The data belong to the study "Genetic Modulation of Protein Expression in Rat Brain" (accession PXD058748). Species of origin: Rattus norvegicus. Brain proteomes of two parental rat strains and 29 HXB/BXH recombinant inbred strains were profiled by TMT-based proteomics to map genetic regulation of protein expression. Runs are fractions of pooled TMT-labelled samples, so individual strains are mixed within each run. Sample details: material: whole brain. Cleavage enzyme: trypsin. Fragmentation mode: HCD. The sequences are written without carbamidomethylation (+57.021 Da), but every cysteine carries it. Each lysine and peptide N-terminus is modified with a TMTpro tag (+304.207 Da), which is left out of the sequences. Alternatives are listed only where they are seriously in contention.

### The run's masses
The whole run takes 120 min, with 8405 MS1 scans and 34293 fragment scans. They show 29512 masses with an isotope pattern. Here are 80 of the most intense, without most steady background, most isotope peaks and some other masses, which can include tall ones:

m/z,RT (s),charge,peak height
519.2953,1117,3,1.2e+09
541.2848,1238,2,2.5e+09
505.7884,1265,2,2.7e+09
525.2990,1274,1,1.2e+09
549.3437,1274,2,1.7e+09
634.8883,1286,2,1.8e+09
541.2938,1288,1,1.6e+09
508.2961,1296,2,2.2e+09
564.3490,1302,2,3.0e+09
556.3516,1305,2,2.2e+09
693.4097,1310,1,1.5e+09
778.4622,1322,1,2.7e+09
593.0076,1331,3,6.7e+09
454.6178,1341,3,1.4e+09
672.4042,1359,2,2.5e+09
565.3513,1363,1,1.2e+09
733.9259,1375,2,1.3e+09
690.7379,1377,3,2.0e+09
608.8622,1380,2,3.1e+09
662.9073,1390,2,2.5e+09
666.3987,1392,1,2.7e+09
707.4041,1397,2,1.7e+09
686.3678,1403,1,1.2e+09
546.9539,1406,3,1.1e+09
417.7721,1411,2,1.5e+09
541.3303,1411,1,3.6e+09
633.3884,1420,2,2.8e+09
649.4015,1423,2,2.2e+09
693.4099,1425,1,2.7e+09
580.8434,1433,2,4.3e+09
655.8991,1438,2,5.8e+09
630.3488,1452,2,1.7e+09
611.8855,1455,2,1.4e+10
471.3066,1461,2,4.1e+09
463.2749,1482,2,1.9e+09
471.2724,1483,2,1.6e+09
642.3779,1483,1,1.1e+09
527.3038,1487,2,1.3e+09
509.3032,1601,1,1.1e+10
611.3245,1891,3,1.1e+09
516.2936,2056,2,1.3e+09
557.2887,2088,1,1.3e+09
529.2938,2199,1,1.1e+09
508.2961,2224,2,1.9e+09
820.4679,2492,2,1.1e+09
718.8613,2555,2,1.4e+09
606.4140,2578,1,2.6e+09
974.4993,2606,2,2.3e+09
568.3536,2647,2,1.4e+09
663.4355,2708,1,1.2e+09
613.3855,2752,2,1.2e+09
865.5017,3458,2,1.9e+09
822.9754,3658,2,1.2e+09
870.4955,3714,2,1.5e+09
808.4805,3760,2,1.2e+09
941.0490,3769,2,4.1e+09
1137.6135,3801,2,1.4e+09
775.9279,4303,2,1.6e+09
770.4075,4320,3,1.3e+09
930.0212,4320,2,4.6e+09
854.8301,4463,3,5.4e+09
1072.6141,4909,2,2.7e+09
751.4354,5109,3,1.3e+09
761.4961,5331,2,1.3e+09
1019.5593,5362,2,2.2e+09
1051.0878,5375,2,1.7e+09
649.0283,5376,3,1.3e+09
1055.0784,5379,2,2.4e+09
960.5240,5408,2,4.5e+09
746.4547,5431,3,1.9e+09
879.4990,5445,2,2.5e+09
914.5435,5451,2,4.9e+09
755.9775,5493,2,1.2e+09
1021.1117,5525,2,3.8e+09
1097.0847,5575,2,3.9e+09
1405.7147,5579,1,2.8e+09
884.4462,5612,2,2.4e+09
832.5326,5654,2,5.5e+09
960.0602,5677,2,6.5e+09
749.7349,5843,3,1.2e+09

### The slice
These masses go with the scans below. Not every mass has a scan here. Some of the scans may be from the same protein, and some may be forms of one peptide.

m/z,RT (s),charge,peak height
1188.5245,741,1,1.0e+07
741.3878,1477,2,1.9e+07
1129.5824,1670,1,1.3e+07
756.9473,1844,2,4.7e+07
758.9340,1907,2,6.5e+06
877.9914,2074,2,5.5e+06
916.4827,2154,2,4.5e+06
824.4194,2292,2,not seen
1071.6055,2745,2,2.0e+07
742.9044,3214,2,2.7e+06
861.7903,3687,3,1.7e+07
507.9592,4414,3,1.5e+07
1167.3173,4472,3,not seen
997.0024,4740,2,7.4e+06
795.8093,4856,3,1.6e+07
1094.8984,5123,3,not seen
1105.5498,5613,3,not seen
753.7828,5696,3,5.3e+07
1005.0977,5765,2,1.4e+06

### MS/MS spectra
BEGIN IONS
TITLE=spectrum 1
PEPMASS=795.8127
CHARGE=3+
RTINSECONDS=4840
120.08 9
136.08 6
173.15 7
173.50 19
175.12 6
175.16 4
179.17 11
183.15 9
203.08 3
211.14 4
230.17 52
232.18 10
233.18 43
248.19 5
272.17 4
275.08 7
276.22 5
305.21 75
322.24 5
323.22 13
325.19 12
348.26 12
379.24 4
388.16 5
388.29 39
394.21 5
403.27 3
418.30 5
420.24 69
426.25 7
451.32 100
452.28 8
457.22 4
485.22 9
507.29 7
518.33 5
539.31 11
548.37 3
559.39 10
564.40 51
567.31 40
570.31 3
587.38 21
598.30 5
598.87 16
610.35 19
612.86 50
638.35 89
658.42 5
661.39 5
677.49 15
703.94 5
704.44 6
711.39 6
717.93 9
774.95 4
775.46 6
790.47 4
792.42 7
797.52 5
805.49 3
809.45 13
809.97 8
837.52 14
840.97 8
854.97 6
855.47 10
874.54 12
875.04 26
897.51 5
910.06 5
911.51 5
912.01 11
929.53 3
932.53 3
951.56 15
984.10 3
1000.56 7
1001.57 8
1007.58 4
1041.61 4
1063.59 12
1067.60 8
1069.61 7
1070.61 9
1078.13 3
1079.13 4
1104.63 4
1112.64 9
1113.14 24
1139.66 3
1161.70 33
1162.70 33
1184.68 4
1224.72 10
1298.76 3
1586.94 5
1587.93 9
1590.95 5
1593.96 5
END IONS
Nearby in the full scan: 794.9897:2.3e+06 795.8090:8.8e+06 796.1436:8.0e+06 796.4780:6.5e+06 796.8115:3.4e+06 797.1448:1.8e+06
Peak labels: 451.32 = y1, 638.35 = b3, 305.21 = whole tag, 420.24 = b1, 564.40 = y2, 612.86 = b6++, 567.31 = b2, 1162.70 = y7 isotope, 1161.70 = y7, 587.38 = internal PGK, 610.35 = a3, 677.49 = y3, 951.56 = y5, 837.52 = y4, 874.54 = y10++, 325.19 = internal PLN, 912.01 = b11++ isotope, 539.31 = a2, 1224.72 = b6, 855.47 = b10++ isotope, 717.93 = b8++, 120.08 = imm F, 485.22 = internal PLNC, 183.15 = internal PL-CO, 792.42 = b5, 275.08 = internal NC, 775.46 = b9++ isotope, 711.39 = internal PLNCII, 854.97 = b10++, 910.06 = y11++, 598.30 = internal PLNCI, 658.42 = internal APGK, 388.16 = internal LNC, 911.51 = b11++, 661.39 = b7++, 797.52 = internal PGKPL, 774.95 = b9++, 211.14 = internal PL
Candidate: DFAPGKPLNCIIK - confident
Protein: Aconitate hydratase, mitochondrial (Aco2, Q9ER34)

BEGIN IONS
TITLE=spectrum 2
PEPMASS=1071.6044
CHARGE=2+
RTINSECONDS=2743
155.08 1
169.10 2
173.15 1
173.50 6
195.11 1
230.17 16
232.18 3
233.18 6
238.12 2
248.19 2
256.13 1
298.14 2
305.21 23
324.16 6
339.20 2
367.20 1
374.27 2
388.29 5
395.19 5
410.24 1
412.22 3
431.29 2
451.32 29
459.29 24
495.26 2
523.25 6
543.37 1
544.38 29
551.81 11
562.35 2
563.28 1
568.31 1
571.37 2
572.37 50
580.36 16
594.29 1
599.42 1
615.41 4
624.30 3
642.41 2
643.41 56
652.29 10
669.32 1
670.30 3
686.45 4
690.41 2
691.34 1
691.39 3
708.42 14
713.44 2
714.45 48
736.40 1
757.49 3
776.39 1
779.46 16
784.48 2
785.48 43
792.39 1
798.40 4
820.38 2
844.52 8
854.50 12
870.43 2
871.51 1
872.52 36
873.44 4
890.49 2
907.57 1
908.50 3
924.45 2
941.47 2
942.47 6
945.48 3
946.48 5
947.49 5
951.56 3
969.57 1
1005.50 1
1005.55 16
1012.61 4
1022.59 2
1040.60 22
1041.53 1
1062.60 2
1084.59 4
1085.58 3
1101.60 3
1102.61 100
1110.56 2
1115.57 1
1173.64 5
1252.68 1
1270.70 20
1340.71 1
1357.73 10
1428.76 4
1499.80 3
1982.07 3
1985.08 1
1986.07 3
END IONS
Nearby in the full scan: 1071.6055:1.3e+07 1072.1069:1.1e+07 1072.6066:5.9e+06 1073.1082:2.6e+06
Peak labels: 1102.61 = y7, 643.41 = b4, 572.37 = b3, 714.45 = b5, 785.48 = b6, 872.52 = b7, 544.38 = a3, 451.32 = y1, 459.29 = b2, 305.21 = whole tag, 1040.60 = b9, 1270.70 = y9, 779.46 = y4, 580.36 = y2, 1005.55 = y6, 708.42 = y3, 854.50 = b7-H2O, 1357.73 = y10, 652.29 = internal PPEAQE, 844.52 = a7, 324.16 = internal PPE, 523.25 = internal PPEAQ, 1173.64 = y8, 395.19 = internal APPE, 615.41 = a4, 1012.61 = a9, 1084.59 = y7-H2O, 686.45 = a5, 1428.76 = y11, 757.49 = a6, 1499.80 = y12, 1085.58 = y7-NH3, 908.50 = y5, 691.39 = y3-NH3, 951.56 = b8-H2O, 1062.60 = precursor-H2O++, 169.10 = internal PA, 890.49 = y5-H2O, 562.35 = y2-H2O, 374.27 = a1, 690.41 = y3-H2O, 431.29 = a2, 1022.59 = b9-H2O, 238.12 = internal ASP-H2O, 298.14 = internal PEA, 195.11 = internal PP, 563.28 = internal PAPPEA, 969.57 = b8, 256.13 = internal ASP, 1252.68 = y9-H2O
Candidate: PGLAAASPAPPEAQEK - confident
Protein: Cytochrome c oxidase copper chaperone (Cox17, Q76MV3)

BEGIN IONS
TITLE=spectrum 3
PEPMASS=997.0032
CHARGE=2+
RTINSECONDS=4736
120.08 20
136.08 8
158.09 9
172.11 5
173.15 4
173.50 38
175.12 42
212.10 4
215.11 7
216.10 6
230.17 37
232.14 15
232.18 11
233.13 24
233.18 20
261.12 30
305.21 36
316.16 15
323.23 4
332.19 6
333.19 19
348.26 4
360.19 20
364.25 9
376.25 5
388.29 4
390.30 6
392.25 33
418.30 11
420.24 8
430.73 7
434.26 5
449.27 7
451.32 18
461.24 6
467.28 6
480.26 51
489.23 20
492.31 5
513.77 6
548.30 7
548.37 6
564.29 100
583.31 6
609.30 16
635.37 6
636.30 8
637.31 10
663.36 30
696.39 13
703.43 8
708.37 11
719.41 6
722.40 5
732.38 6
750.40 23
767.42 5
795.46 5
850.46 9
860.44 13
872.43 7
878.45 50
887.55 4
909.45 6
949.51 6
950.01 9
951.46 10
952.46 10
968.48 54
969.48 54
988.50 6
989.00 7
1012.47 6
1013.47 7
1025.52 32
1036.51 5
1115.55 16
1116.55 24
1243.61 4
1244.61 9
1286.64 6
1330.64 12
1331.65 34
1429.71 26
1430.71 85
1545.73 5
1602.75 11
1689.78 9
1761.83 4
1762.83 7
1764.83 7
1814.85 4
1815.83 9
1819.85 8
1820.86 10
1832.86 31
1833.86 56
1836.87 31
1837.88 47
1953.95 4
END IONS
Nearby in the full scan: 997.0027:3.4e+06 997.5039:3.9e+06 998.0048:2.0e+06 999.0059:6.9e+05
Peak labels: 564.29 = b3, 969.48 = y8 isotope, 968.48 = y8, 480.26 = y4, 878.45 = b6, 175.12 = y1, 305.21 = whole tag, 392.25 = b1, 1025.52 = b7, 663.36 = b4, 1429.71 = y12, 750.40 = b5, 120.08 = imm F, 360.19 = internal PYV, 489.23 = internal PYVE, 333.19 = y3, 609.30 = y5, 1115.55 = y9, 316.16 = y3-NH3, 232.14 = y2, 860.44 = b6-H2O, 1330.64 = y11, 708.37 = y6, 952.46 = y8-NH3 isotope, 951.46 = y8-NH3, 364.25 = a1, 158.09 = y1-NH3, 850.46 = a6, 636.30 = internal PYVEF, 136.08 = imm Y, 989.00 = precursor-NH3++ isotope, 449.27 = b2, 215.11 = y2-NH3, 635.37 = a4, 732.38 = b5-H2O, 988.50 = precursor-NH3++, 722.40 = a5, 1243.61 = y10
Candidate: SGDVSQFPYVEFTGR - confident
Protein: Transmembrane protein 106B (Tmem106b, Q6AYA5)

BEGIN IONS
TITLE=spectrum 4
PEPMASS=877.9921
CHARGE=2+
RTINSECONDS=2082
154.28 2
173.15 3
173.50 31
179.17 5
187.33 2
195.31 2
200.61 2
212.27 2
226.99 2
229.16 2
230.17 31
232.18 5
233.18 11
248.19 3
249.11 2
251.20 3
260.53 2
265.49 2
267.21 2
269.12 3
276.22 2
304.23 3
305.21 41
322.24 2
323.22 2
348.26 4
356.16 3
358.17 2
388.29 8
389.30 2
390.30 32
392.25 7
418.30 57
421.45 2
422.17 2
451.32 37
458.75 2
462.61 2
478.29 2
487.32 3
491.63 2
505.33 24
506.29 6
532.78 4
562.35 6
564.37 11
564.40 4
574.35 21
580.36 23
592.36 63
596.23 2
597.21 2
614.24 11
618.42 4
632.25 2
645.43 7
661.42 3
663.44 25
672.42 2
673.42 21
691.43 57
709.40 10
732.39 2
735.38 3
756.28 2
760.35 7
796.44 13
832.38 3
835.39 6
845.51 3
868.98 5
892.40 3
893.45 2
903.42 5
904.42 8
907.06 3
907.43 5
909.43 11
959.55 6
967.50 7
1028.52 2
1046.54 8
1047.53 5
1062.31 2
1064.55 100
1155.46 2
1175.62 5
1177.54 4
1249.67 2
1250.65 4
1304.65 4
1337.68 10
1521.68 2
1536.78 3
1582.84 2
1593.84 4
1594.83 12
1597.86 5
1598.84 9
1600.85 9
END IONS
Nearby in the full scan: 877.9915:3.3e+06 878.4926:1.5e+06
Peak labels: 1064.55 = y7, 592.36 = b3, 418.30 = b1, 691.43 = b4, 305.21 = whole tag, 451.32 = y1, 390.30 = a1, 663.44 = a4, 505.33 = b2, 580.36 = y2, 574.35 = b3-H2O, 673.42 = b4-H2O, 796.44 = y4, 564.37 = a3, 614.24 = internal PGNSEE, 1337.68 = y10, 709.40 = y3, 1046.54 = y7-H2O, 967.50 = y6, 562.35 = y2-H2O, 959.55 = b7, 1175.62 = b9, 868.98 = precursor-H2O++, 1047.53 = y7-NH3, 1250.65 = y9, 532.78 = y7++, 1304.65 = b10, 356.16 = internal PGNS, 487.32 = b2-H2O, 269.12 = internal PGN, 845.51 = b6, 893.45 = y5-NH3
Candidate: ISSVPGNSEEK - confident
Protein: G protein-activated inward rectifier potassium channel 1 (Kcnj3, P63251)

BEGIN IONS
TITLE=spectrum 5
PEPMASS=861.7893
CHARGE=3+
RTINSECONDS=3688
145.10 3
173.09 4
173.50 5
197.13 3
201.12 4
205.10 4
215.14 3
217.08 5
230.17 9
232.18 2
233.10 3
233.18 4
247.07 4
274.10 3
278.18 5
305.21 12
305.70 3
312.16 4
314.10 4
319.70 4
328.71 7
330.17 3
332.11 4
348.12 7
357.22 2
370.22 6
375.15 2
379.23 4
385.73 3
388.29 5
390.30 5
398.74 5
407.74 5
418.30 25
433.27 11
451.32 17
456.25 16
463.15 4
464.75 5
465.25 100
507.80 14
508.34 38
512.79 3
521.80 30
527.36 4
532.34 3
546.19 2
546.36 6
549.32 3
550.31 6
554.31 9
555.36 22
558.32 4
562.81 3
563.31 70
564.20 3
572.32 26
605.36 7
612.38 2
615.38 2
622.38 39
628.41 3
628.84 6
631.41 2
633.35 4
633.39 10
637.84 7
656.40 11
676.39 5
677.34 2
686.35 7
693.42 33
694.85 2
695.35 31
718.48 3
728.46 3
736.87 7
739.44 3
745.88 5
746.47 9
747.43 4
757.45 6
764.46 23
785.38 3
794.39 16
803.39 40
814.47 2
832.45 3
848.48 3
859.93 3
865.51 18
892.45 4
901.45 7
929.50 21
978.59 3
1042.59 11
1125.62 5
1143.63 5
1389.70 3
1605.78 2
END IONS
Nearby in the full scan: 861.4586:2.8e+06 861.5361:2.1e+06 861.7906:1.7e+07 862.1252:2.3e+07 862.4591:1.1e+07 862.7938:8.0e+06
Peak labels: 465.25 = b6++, 563.31 = b8-H2O++, 803.39 = b12++, 622.38 = y3, 508.34 = y2, 693.42 = y4, 695.35 = b10++, 521.80 = b7++, 572.32 = b8++, 418.30 = b1, 764.46 = y5, 555.36 = b2, 929.50 = b6, 865.51 = y6, 451.32 = y1, 456.25 = b6-H2O++, 794.39 = b12-H2O++, 305.21 = whole tag, 1042.59 = b7, 656.40 = b3, 637.84 = b9++, 686.35 = b10-H2O++, 901.45 = b14-H2O++, 348.12 = internal TMD, 605.36 = y3-NH3, 736.87 = b11-H2O++, 328.71 = b3++, 757.45 = b4, 370.22 = b4-H2O++, 628.84 = b9-H2O++, 390.30 = a1, 1125.62 = b8-H2O, 745.88 = b11++, 278.18 = b2++, 676.39 = y4-NH3, 217.08 = internal DT, 1143.63 = b8, 407.74 = b5++, 398.74 = b5-H2O++, 205.10 = internal TM-CO, 379.23 = b4++, 314.10 = internal DTD-H2O, 312.16 = internal DLT-H2O, 527.36 = a2, 747.43 = y5-NH3, 463.15 = internal MDTD, 332.11 = internal DTD, 247.07 = internal MD, 173.09 = internal TA, 319.70 = b3-H2O++, 512.79 = b7-H2O++, 848.48 = y6-NH3, 215.14 = internal LT, 330.17 = internal DLT, 145.10 = internal TA-CO, 1389.70 = b10, 233.10 = internal TM, 978.59 = y7, 197.13 = internal LT-H2O, 274.10 = internal TGD, 628.41 = a3, 739.44 = b4-H2O, 859.93 = b13++, 814.47 = b5, 375.15 = internal TTGD, 1605.78 = b12
Candidate: LHTTGDLTMDTDLTAANGK - confident
Protein: Heat shock 70 kDa protein 12A (Hspa12a, A0A8I6A691)

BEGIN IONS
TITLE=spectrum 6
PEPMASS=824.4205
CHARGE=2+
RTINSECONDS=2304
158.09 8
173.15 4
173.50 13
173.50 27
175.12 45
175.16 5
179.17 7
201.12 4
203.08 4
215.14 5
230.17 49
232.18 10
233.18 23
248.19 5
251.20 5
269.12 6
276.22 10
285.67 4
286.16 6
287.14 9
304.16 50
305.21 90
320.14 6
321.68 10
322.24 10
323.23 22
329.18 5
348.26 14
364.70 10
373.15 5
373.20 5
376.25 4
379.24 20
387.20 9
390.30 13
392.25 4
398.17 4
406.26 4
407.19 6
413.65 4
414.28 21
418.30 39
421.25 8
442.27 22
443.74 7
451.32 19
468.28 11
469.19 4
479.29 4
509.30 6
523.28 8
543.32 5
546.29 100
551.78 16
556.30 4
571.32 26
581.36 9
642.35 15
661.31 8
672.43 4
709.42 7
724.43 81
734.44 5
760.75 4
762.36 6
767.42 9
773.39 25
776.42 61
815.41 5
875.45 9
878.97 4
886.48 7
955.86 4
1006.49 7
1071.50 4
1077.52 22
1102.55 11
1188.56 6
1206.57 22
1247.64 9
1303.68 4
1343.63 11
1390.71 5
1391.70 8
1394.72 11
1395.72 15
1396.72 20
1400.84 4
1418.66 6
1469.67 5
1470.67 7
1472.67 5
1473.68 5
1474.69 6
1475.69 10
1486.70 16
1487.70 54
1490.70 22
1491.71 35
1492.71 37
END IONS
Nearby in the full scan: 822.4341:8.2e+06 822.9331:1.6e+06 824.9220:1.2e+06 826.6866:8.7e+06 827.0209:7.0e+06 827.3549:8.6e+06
Peak labels: 546.29 = y4, 305.21 = whole tag, 304.16 = y2, 175.12 = y1, 571.32 = b2, 773.39 = b4, 1206.57 = y10, 442.27 = b1, 1077.52 = y9, 414.28 = a1, 551.78 = b7++, 642.35 = b3, 1102.55 = b7, 875.45 = y7, 287.14 = y2-NH3, 158.09 = y1-NH3, 661.31 = y5, 1006.49 = y8, 886.48 = b5, 443.74 = b5++, 762.36 = y6, 1188.56 = y10-H2O, 543.32 = a2, 815.41 = precursor-H2O++
Candidate: HEAMITDLEER - confident
Protein: Myosin-9 (Myh9, Q62812)

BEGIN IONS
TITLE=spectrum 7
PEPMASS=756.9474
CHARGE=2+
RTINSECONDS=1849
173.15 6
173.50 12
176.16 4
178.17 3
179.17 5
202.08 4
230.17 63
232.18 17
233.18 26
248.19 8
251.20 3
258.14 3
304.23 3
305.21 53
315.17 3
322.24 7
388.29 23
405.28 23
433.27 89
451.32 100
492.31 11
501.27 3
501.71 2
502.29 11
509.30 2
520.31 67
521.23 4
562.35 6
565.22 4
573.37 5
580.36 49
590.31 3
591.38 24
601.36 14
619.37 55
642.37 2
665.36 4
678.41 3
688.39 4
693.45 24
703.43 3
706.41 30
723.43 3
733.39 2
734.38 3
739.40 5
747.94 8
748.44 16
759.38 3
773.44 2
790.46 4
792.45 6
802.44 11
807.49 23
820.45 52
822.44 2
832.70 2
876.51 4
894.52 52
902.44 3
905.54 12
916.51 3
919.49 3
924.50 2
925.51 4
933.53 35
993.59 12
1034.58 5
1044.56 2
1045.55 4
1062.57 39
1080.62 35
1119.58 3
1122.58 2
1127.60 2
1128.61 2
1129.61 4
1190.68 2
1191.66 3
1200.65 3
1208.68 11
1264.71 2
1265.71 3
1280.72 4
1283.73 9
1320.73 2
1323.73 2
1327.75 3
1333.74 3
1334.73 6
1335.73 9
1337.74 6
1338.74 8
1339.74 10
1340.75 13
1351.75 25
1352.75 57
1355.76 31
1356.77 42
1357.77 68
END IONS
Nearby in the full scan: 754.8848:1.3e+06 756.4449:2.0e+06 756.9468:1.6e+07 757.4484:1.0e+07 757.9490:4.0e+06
Peak labels: 451.32 = y1, 433.27 = b1, 520.31 = b2, 619.37 = b3, 305.21 = whole tag, 894.52 = y5, 820.45 = b5, 580.36 = y2, 1062.57 = b7, 933.53 = b6, 1080.62 = y7, 706.41 = b4, 693.45 = y3, 591.38 = a3, 405.28 = a1, 807.49 = y4, 748.44 = precursor-NH3++, 601.36 = b3-H2O, 993.59 = y6, 905.54 = a6, 802.44 = b5-H2O, 492.31 = a2, 502.29 = b2-H2O, 747.94 = precursor-H2O++, 562.35 = y2-H2O, 792.45 = a5, 1034.58 = a7, 876.51 = y5-H2O, 1045.55 = b7-NH3, 688.39 = b4-H2O, 202.08 = internal SN, 790.46 = y4-NH3, 315.17 = internal SNL, 678.41 = a4, 916.51 = b6-NH3, 1044.56 = b7-H2O
Candidate: QSVSNLEK - confident
Protein: Myosin-9 (Myh9, Q62812)

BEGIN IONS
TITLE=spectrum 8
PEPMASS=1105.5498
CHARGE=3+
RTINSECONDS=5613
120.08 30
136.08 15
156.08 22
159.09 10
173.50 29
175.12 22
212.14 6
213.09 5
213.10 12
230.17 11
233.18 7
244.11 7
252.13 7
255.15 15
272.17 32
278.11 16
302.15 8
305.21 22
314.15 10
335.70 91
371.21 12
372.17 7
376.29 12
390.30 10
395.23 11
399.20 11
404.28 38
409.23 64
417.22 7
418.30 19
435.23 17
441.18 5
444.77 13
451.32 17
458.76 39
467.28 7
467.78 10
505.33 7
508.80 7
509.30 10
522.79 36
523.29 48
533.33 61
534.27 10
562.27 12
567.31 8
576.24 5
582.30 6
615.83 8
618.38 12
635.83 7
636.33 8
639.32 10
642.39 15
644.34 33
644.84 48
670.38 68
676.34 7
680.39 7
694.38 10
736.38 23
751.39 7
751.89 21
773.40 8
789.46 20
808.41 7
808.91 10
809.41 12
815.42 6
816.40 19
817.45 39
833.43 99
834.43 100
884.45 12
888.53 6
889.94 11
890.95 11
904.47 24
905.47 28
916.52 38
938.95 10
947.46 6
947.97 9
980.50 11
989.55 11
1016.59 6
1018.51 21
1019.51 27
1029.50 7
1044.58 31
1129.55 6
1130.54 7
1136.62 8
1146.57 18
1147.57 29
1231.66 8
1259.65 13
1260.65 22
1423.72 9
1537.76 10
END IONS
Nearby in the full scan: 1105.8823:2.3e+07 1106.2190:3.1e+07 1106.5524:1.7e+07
Peak labels: 834.43 = y7 isotope, 833.43 = y7, 335.70 = b3++, 670.38 = b3, 409.23 = b4++, 533.33 = b2, 644.84 = b8++ isotope, 817.45 = b4, 458.76 = b5++, 404.28 = b1, 916.52 = b5, 522.79 = b6++, 644.34 = b8++, 272.17 = y2, 1044.58 = b6, 120.08 = imm F, 905.47 = y8 isotope, 904.47 = y8, 736.38 = y6, 305.21 = whole tag, 175.12 = y1, 1018.51 = y9, 789.46 = a4, 816.40 = y7-NH3, 1146.57 = y10, 435.23 = y3, 278.11 = internal NY, 255.15 = y2-NH3, 136.08 = imm Y, 642.39 = a3, 1259.65 = y11, 376.29 = a1, 562.27 = internal PPGFY, 809.41 = b11++ 2nd isotope, 399.20 = internal PPGF, 889.94 = b12++, 159.09 = imm W, 639.32 = y5, 808.91 = b11++ isotope, 314.15 = internal QNA, 302.15 = internal PGF, 636.33 = b8-NH3++ isotope, 615.83 = b7++, 372.17 = internal QWG, 751.39 = b10++, 505.33 = a2, 635.83 = b8-NH3++, 1130.54 = y10-NH3 isotope, 244.11 = internal WG, 252.13 = internal PPG, 808.41 = b11++, 417.22 = y7++, 1016.59 = a6, 888.53 = a5, 1129.55 = y10-NH3, 582.30 = y4, 441.18 = internal YNY
Candidate: VEHFVQWGVDNYNYLQNAPPGFYPR - confident
Protein: MICOS complex subunit (Apoo, M0R7V3)

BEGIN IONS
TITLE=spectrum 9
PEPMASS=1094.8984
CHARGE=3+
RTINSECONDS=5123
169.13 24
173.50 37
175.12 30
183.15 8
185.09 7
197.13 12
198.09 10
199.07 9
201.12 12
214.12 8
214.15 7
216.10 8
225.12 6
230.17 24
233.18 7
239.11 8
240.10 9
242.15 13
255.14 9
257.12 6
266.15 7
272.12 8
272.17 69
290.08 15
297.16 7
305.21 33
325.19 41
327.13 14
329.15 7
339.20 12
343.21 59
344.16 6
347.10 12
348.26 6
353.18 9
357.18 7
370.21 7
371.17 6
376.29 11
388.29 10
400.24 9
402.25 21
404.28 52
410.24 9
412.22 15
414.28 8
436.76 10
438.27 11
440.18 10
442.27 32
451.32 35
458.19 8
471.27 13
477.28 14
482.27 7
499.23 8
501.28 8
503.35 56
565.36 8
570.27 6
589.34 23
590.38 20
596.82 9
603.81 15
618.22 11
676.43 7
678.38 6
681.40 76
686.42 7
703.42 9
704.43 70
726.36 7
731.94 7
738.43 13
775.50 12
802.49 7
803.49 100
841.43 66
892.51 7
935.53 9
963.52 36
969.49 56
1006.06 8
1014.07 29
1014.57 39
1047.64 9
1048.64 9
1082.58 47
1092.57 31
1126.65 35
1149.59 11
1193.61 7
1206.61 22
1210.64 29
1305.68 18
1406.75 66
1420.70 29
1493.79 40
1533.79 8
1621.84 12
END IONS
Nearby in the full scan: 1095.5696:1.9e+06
Peak labels: 803.49 = b5, 681.40 = y6, 704.43 = b4, 272.17 = y2, 1406.75 = y12, 841.43 = y7, 343.21 = y3, 503.35 = b2, 969.49 = y8, 404.28 = b1, 1082.58 = y9, 325.19 = internal PVQ, 1493.79 = y13, 963.52 = b6, 305.21 = whole tag, 1092.57 = b7, 175.12 = y1, 1210.64 = y10, 1420.70 = b11, 169.13 = internal PV-CO, 1206.61 = b9, 590.38 = b3, 1305.68 = b10, 290.08 = internal CE, 412.22 = internal QSPV, 471.27 = y4, 242.15 = internal LQ, 1621.84 = y14, 347.10 = internal CEG, 339.20 = internal PLQ, 775.50 = a5, 197.13 = internal PV, 438.27 = internal PVQL, 1149.59 = b8, 376.29 = a1, 198.09 = internal QS-H2O, 410.24 = internal PLQA, 935.53 = a6, 255.14 = y2-NH3, 1533.79 = b12, 216.10 = internal QS, 272.12 = internal GVD, 499.23 = internal LQCP, 214.12 = internal NV, 329.15 = internal GGVD, 676.43 = a4, 370.21 = internal LQQ, 1193.61 = y10-NH3, 357.18 = internal DLQ, 297.16 = internal QAP, 185.09 = internal SP, 726.36 = internal PVQLQC, 686.42 = b4-H2O, 214.15 = internal LQ-CO, 344.16 = internal QQS, 371.17 = internal CPL, 257.12 = internal QQ
Candidate: VVSNVCEGGVDLQQSPVQLQCPLQAPR - confident
Protein: Sortilin-related VPS10 domain containing receptor 2 (Sorcs2, D3ZW09)

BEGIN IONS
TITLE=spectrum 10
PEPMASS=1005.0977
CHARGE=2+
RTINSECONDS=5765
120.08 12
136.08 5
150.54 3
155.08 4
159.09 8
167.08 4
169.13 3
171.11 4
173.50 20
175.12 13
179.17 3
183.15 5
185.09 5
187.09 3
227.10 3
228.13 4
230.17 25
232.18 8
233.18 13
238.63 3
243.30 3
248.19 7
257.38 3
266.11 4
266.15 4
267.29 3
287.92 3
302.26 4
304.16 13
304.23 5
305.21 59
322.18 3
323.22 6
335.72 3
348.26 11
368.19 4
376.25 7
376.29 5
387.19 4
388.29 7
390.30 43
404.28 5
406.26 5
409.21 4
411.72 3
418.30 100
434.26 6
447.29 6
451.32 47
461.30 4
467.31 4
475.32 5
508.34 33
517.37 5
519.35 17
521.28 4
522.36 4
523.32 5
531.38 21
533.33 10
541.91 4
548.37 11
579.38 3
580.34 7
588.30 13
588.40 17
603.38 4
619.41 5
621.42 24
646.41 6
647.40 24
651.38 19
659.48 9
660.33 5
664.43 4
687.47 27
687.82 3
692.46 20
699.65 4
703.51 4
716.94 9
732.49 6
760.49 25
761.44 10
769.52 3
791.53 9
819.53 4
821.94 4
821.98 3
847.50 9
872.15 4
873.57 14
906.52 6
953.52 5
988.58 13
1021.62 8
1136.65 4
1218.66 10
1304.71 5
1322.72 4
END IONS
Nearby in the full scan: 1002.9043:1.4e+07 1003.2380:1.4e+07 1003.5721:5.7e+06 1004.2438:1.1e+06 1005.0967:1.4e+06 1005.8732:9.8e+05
Peak labels: 418.30 = b1, 305.21 = whole tag, 451.32 = y1, 390.30 = a1, 508.34 = y2, 687.47 = b4, 621.42 = y3, 531.38 = b2, 692.46 = y4, 588.40 = b3, 988.58 = b6, 1218.66 = b8, 659.48 = a4, 791.53 = y5, 159.09 = imm W, 1021.62 = y7, 1304.71 = y9-H2O, 1136.65 = y8, 1322.72 = y9
Candidate: ILGVWDTEVALGK - confident
Protein: Aspartic peptidase, retroviral-like 1 (Asprv1, A0ABK0L4Q6)

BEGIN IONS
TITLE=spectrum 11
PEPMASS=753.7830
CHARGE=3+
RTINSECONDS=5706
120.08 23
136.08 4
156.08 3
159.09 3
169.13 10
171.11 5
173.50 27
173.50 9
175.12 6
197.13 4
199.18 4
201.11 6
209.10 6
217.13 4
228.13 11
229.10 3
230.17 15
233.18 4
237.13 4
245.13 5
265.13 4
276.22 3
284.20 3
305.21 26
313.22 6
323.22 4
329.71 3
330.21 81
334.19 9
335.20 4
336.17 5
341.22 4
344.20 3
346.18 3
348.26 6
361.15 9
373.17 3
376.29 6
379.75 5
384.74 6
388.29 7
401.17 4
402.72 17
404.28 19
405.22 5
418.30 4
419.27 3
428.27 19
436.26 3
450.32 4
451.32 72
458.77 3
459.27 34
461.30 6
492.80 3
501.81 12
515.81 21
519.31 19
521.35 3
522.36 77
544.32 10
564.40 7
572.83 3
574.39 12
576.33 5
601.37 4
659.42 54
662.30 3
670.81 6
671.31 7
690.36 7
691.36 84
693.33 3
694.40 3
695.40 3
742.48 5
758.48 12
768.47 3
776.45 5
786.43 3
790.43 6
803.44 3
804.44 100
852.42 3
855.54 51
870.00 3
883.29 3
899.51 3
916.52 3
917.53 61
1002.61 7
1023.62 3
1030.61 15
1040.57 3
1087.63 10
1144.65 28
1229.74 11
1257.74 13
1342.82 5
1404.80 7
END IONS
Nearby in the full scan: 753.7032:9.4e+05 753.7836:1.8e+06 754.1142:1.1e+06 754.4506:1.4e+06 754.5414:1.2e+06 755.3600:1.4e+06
Peak labels: 804.44 = b5, 691.36 = b4, 330.21 = y3++, 522.36 = y2, 451.32 = y1, 917.53 = b6, 659.42 = y3, 855.54 = y5, 1144.65 = b9, 305.21 = whole tag, 120.08 = imm F, 404.28 = b1, 519.31 = b2, 428.27 = y5++, 1030.61 = b7, 1257.74 = b10, 501.81 = y6++, 758.48 = y4, 228.13 = internal LGG, 1229.74 = y9, 169.13 = internal PV-CO, 1087.63 = b8, 334.19 = internal PVH, 1002.61 = y6, 1404.80 = b11, 376.29 = a1, 209.10 = internal HA, 171.11 = internal LG, 379.75 = y4++, 405.22 = internal PVHA, 776.45 = a5, 1342.82 = y10, 576.33 = b3, 245.13 = internal FP, 401.17 = internal DGDI, 217.13 = internal FP-CO, 341.22 = internal ILGG, 237.13 = internal VH, 197.13 = internal PV, 344.20 = internal FPV, 899.51 = b6-H2O, 786.43 = b5-H2O, 284.20 = internal ILG
Candidate: VDGDIILGGLFPVHAK - confident
Protein: Metabotropic glutamate receptor 8 (Grm8, P70579)

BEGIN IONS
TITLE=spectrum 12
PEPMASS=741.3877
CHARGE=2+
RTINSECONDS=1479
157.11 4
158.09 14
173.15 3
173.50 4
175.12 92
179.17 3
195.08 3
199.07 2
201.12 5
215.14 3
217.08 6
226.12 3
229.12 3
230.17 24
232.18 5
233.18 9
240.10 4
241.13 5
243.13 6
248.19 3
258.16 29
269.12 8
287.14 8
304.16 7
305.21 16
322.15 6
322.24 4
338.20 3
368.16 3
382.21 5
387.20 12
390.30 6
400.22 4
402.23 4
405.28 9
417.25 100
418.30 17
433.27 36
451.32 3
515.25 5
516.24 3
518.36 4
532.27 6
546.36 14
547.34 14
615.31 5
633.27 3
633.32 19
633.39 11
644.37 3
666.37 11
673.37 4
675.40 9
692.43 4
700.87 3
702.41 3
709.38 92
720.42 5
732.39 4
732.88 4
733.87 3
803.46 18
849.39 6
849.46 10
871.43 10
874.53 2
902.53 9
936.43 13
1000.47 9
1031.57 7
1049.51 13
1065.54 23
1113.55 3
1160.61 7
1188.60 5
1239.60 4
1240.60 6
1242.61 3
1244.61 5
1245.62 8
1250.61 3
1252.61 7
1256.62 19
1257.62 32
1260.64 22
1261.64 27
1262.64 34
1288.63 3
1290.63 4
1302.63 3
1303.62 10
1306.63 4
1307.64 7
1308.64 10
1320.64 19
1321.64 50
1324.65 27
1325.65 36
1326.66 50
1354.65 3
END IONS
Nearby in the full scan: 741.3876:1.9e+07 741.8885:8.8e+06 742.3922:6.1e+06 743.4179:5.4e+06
Peak labels: 417.25 = y3, 175.12 = y1, 433.27 = b1, 1065.54 = b7, 633.32 = y5, 305.21 = whole tag, 546.36 = b2, 158.09 = y1-NH3, 936.43 = y8, 1049.51 = y9, 633.39 = b3, 849.46 = b5, 405.28 = a1, 287.14 = y2-NH3, 1160.61 = b8-H2O, 304.16 = y2, 849.39 = y7, 532.27 = y4, 720.42 = b4, 615.31 = y5-H2O, 515.25 = y4-NH3, 732.88 = precursor-NH3++, 732.39 = precursor-H2O++, 400.22 = y3-NH3, 518.36 = a2, 1290.63 = b9-NH3, 157.11 = y1-H2O, 692.43 = a4, 702.41 = b4-H2O
Candidate: QLSSETDLER - fairly confident
Protein: Wolframin ER transmembrane glycoprotein (Wfs1, E9PT53)

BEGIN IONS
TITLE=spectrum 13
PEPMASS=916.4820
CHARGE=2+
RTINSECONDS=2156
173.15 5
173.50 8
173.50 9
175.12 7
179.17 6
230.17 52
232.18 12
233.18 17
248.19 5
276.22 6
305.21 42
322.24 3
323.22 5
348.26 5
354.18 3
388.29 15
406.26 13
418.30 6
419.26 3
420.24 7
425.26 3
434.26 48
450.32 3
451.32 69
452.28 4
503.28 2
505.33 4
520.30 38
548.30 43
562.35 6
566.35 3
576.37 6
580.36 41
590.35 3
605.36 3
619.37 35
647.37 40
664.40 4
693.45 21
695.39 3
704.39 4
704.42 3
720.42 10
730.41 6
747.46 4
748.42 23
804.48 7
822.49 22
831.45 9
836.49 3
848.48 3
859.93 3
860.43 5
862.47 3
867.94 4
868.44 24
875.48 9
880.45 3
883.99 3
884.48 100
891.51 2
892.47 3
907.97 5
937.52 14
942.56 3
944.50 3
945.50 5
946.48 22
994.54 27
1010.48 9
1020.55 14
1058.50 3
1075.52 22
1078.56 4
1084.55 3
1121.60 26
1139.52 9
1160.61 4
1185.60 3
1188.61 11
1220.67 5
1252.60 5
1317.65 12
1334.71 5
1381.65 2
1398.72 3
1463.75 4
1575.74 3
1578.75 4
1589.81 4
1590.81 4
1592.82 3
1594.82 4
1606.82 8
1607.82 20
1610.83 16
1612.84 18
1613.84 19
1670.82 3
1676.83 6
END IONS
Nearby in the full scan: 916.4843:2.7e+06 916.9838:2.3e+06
Peak labels: 884.48 = precursor-CH4SO++, 451.32 = y1, 434.26 = b1, 548.30 = b2, 305.21 = whole tag, 580.36 = y2, 647.37 = b3, 520.30 = a2, 619.37 = a3, 1121.60 = y7-CH4SO, 748.42 = b4, 822.49 = y4, 946.48 = b6-CH4SO, 1075.52 = b7-CH4SO, 693.45 = y3, 937.52 = y5, 1020.55 = y6-CH4SO, 406.26 = a1, 1317.65 = b9-CH4SO, 1188.61 = b8-CH4SO, 720.42 = a4, 1010.48 = b6, 1139.52 = b7, 831.45 = b5-CH4SO, 804.48 = y4-H2O, 562.35 = y2-H2O, 730.41 = b4-H2O, 907.97 = precursor-NH3++, 1220.67 = y8-CH4SO, 1252.60 = b8, 1334.71 = y9-CH4SO, 1084.55 = y6, 1185.60 = y7, 1398.72 = y9, 1381.65 = b9
Candidate: ENVTM[+15.9949]DEIEK - confident
Protein: P-type phospholipid transporter (Abcb1a, A0A9K3Y745)

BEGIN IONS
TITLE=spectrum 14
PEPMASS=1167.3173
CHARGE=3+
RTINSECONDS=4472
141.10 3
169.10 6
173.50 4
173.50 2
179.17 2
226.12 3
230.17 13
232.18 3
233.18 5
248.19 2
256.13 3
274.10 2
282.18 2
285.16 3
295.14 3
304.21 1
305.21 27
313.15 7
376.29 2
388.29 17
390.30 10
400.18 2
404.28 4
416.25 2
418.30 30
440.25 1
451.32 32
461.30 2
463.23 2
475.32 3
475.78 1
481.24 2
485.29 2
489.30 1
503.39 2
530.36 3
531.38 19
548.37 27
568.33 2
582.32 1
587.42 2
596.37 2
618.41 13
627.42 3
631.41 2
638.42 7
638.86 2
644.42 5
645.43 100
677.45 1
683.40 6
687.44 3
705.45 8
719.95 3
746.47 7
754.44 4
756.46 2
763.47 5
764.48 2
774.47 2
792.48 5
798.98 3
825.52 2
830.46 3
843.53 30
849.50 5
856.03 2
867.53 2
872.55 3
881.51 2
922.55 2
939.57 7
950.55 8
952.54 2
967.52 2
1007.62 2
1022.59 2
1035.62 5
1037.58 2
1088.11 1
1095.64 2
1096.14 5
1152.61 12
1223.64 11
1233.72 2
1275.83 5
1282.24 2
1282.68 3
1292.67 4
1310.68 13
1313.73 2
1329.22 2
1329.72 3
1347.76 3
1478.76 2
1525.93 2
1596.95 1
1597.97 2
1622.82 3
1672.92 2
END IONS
Peak labels: 645.43 = y3, 451.32 = y1, 843.53 = y5, 418.30 = b1, 548.37 = y2, 305.21 = whole tag, 531.38 = b2, 1310.68 = b11, 618.41 = b3, 1152.61 = b9, 1223.64 = b10, 390.30 = a1, 950.55 = b7, 705.45 = b4, 638.42 = y6++, 939.57 = y12++, 313.15 = internal SPAG, 746.47 = y4, 169.10 = internal PA, 683.40 = internal SYK, 849.50 = b6, 1275.83 = y6, 792.48 = b5, 763.47 = y8++, 1096.14 = y16++ isotope, 1292.67 = b11-H2O, 754.44 = internal ASYK, 1329.72 = b22++ isotope, 1282.68 = a11, 141.10 = internal PA-CO, 256.13 = internal ASP, 687.44 = b4-H2O, 719.95 = y7++, 798.98 = y9++, 530.36 = y2-H2O, 226.12 = internal PAG, 627.42 = y3-H2O, 1622.82 = b15, 503.39 = a2, 631.41 = internal KPT, 1037.58 = b8, 1095.64 = y16++, 282.18 = internal PAL, 825.52 = y5-H2O, 1525.93 = y8, 764.48 = a5, 1478.76 = b13, 1329.22 = b22++, 596.37 = internal YK, 274.10 = internal SDA, 922.55 = a7, 774.47 = b5-H2O, 1597.97 = y9 isotope, 481.24 = internal PAGSPA, 677.45 = a4, 1596.95 = y9, 440.25 = internal PALAS
Candidate: LLSSSGTSDASPAGSPALASYKPTPPK - confident
Protein: Coiled-coil domain containing 92 (Ccdc92, D3ZBX9)

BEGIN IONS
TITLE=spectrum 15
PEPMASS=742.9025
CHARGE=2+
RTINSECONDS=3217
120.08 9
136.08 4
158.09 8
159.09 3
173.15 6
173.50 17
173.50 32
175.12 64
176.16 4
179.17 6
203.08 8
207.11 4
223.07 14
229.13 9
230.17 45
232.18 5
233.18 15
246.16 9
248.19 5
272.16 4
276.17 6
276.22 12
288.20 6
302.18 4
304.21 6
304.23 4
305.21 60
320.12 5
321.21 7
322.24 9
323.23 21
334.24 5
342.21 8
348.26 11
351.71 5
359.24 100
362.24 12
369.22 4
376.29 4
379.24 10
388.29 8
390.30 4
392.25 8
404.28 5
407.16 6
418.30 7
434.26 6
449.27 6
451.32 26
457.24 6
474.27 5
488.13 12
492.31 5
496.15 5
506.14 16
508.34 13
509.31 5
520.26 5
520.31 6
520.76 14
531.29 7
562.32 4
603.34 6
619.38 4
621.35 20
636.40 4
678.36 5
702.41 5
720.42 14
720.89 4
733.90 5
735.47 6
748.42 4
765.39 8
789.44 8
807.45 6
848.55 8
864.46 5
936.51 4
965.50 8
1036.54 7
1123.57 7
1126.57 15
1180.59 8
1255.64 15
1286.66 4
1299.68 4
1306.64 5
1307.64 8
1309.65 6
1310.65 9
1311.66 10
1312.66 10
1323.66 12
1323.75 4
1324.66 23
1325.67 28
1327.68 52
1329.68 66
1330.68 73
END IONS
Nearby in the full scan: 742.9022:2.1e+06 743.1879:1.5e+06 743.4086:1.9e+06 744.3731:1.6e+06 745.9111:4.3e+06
Peak labels: 359.24 = y3, 175.12 = y1, 305.21 = whole tag, 621.35 = b4, 1126.57 = b9, 720.42 = b5, 362.24 = b1, 120.08 = imm F, 229.13 = y2-NH3, 246.16 = y2, 765.39 = y7, 342.21 = y3-NH3, 158.09 = y1-NH3, 965.50 = y9, 789.44 = b6-H2O, 1036.54 = y10, 1123.57 = y11, 531.29 = y5, 457.24 = y4-NH3, 807.45 = b6, 520.31 = b3, 407.16 = internal SFGD, 449.27 = b2, 603.34 = b4-H2O, 492.31 = a3, 678.36 = y6, 334.24 = a1, 864.46 = y8, 733.90 = precursor-H2O++, 320.12 = internal FGD, 474.27 = y4, 702.41 = b5-H2O, 936.51 = b7-H2O, 272.16 = internal ATV
Candidate: GSATVSFGDLAR - confident
Protein: Arginine-hydroxylase NDUFAF5, mitochondrial (Ndufaf5, B2GV71)

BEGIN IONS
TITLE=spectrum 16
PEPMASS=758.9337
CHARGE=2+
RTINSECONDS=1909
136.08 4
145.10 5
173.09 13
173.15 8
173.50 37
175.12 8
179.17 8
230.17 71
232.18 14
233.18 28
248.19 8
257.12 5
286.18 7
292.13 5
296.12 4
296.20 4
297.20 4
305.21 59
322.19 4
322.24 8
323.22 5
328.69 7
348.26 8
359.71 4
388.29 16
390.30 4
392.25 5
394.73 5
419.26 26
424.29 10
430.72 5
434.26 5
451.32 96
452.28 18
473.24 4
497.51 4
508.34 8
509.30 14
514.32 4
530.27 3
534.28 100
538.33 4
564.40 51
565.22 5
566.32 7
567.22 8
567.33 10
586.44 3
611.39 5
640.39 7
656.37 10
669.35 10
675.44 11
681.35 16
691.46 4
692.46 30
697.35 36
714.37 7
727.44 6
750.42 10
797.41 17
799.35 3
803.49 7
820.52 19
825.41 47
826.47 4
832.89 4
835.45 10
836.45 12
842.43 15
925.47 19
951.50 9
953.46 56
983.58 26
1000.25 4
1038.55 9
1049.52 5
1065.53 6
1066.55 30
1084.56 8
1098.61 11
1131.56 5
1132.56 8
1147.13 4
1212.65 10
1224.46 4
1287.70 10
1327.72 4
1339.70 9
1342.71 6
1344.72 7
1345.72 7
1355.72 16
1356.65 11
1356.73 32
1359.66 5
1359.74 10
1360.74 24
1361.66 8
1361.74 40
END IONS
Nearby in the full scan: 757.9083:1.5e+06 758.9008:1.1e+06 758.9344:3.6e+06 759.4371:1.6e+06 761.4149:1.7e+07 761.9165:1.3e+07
Peak labels: 534.28 = b2, 451.32 = y1, 305.21 = whole tag, 953.46 = b5, 564.40 = y2, 825.41 = b4, 697.35 = b3, 692.46 = y3, 1066.55 = b6, 983.58 = y5, 419.26 = b1, 820.52 = y4, 925.47 = a5, 797.41 = a4, 1098.61 = y6, 675.44 = y3-NH3, 669.35 = a3, 750.42 = precursor-NH3++, 1038.55 = a6, 803.49 = y4-NH3, 292.13 = internal YQ, 257.12 = internal QQ, 1049.52 = b6-NH3, 136.08 = imm Y
Candidate: NDYQQLK - confident
Protein: Insulin-like growth factor 1 receptor (Igf1r, P24062)

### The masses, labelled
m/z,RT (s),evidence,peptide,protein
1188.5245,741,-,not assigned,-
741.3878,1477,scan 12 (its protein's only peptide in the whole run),QLSSETDLER,Wfs1 (rests on one peptide)
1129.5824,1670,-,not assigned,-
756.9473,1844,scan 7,QSVSNLEK,Myh9
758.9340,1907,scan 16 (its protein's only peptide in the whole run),NDYQQLK,Igf1r (rests on one peptide)
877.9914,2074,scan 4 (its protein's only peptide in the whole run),ISSVPGNSEEK,Kcnj3 (rests on one peptide)
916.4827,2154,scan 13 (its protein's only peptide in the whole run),ENVTM[+15.9949]DEIEK,Abcb1a (rests on one peptide)
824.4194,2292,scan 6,HEAMITDLEER,Myh9
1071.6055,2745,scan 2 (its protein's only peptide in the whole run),PGLAAASPAPPEAQEK,Cox17 (rests on one peptide)
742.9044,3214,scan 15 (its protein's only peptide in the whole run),GSATVSFGDLAR,Ndufaf5 (rests on one peptide)
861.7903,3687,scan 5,LHTTGDLTMDTDLTAANGK,Hspa12a
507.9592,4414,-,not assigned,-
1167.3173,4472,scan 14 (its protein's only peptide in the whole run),LLSSSGTSDASPAGSPALASYKPTPPK,Ccdc92 (rests on one peptide)
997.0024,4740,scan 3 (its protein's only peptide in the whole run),SGDVSQFPYVEFTGR,Tmem106b (rests on one peptide)
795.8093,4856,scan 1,DFAPGKPLNCIIK,Aco2
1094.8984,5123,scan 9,VVSNVCEGGVDLQQSPVQLQCPLQAPR,Sorcs2
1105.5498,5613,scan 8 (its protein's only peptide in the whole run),VEHFVQWGVDNYNYLQNAPPGFYPR,Apoo (rests on one peptide)
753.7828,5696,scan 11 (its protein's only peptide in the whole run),VDGDIILGGLFPVHAK,Grm8 (rests on one peptide)
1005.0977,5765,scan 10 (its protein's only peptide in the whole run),ILGVWDTEVALGK,Asprv1 (rests on one peptide)

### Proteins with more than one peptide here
- Scans 6 and 7: 2 peptides of Myosin-9 (Myh9, Q62812). These scans cover residues 1025-1035 and 1435-1442 of its 1961 residues.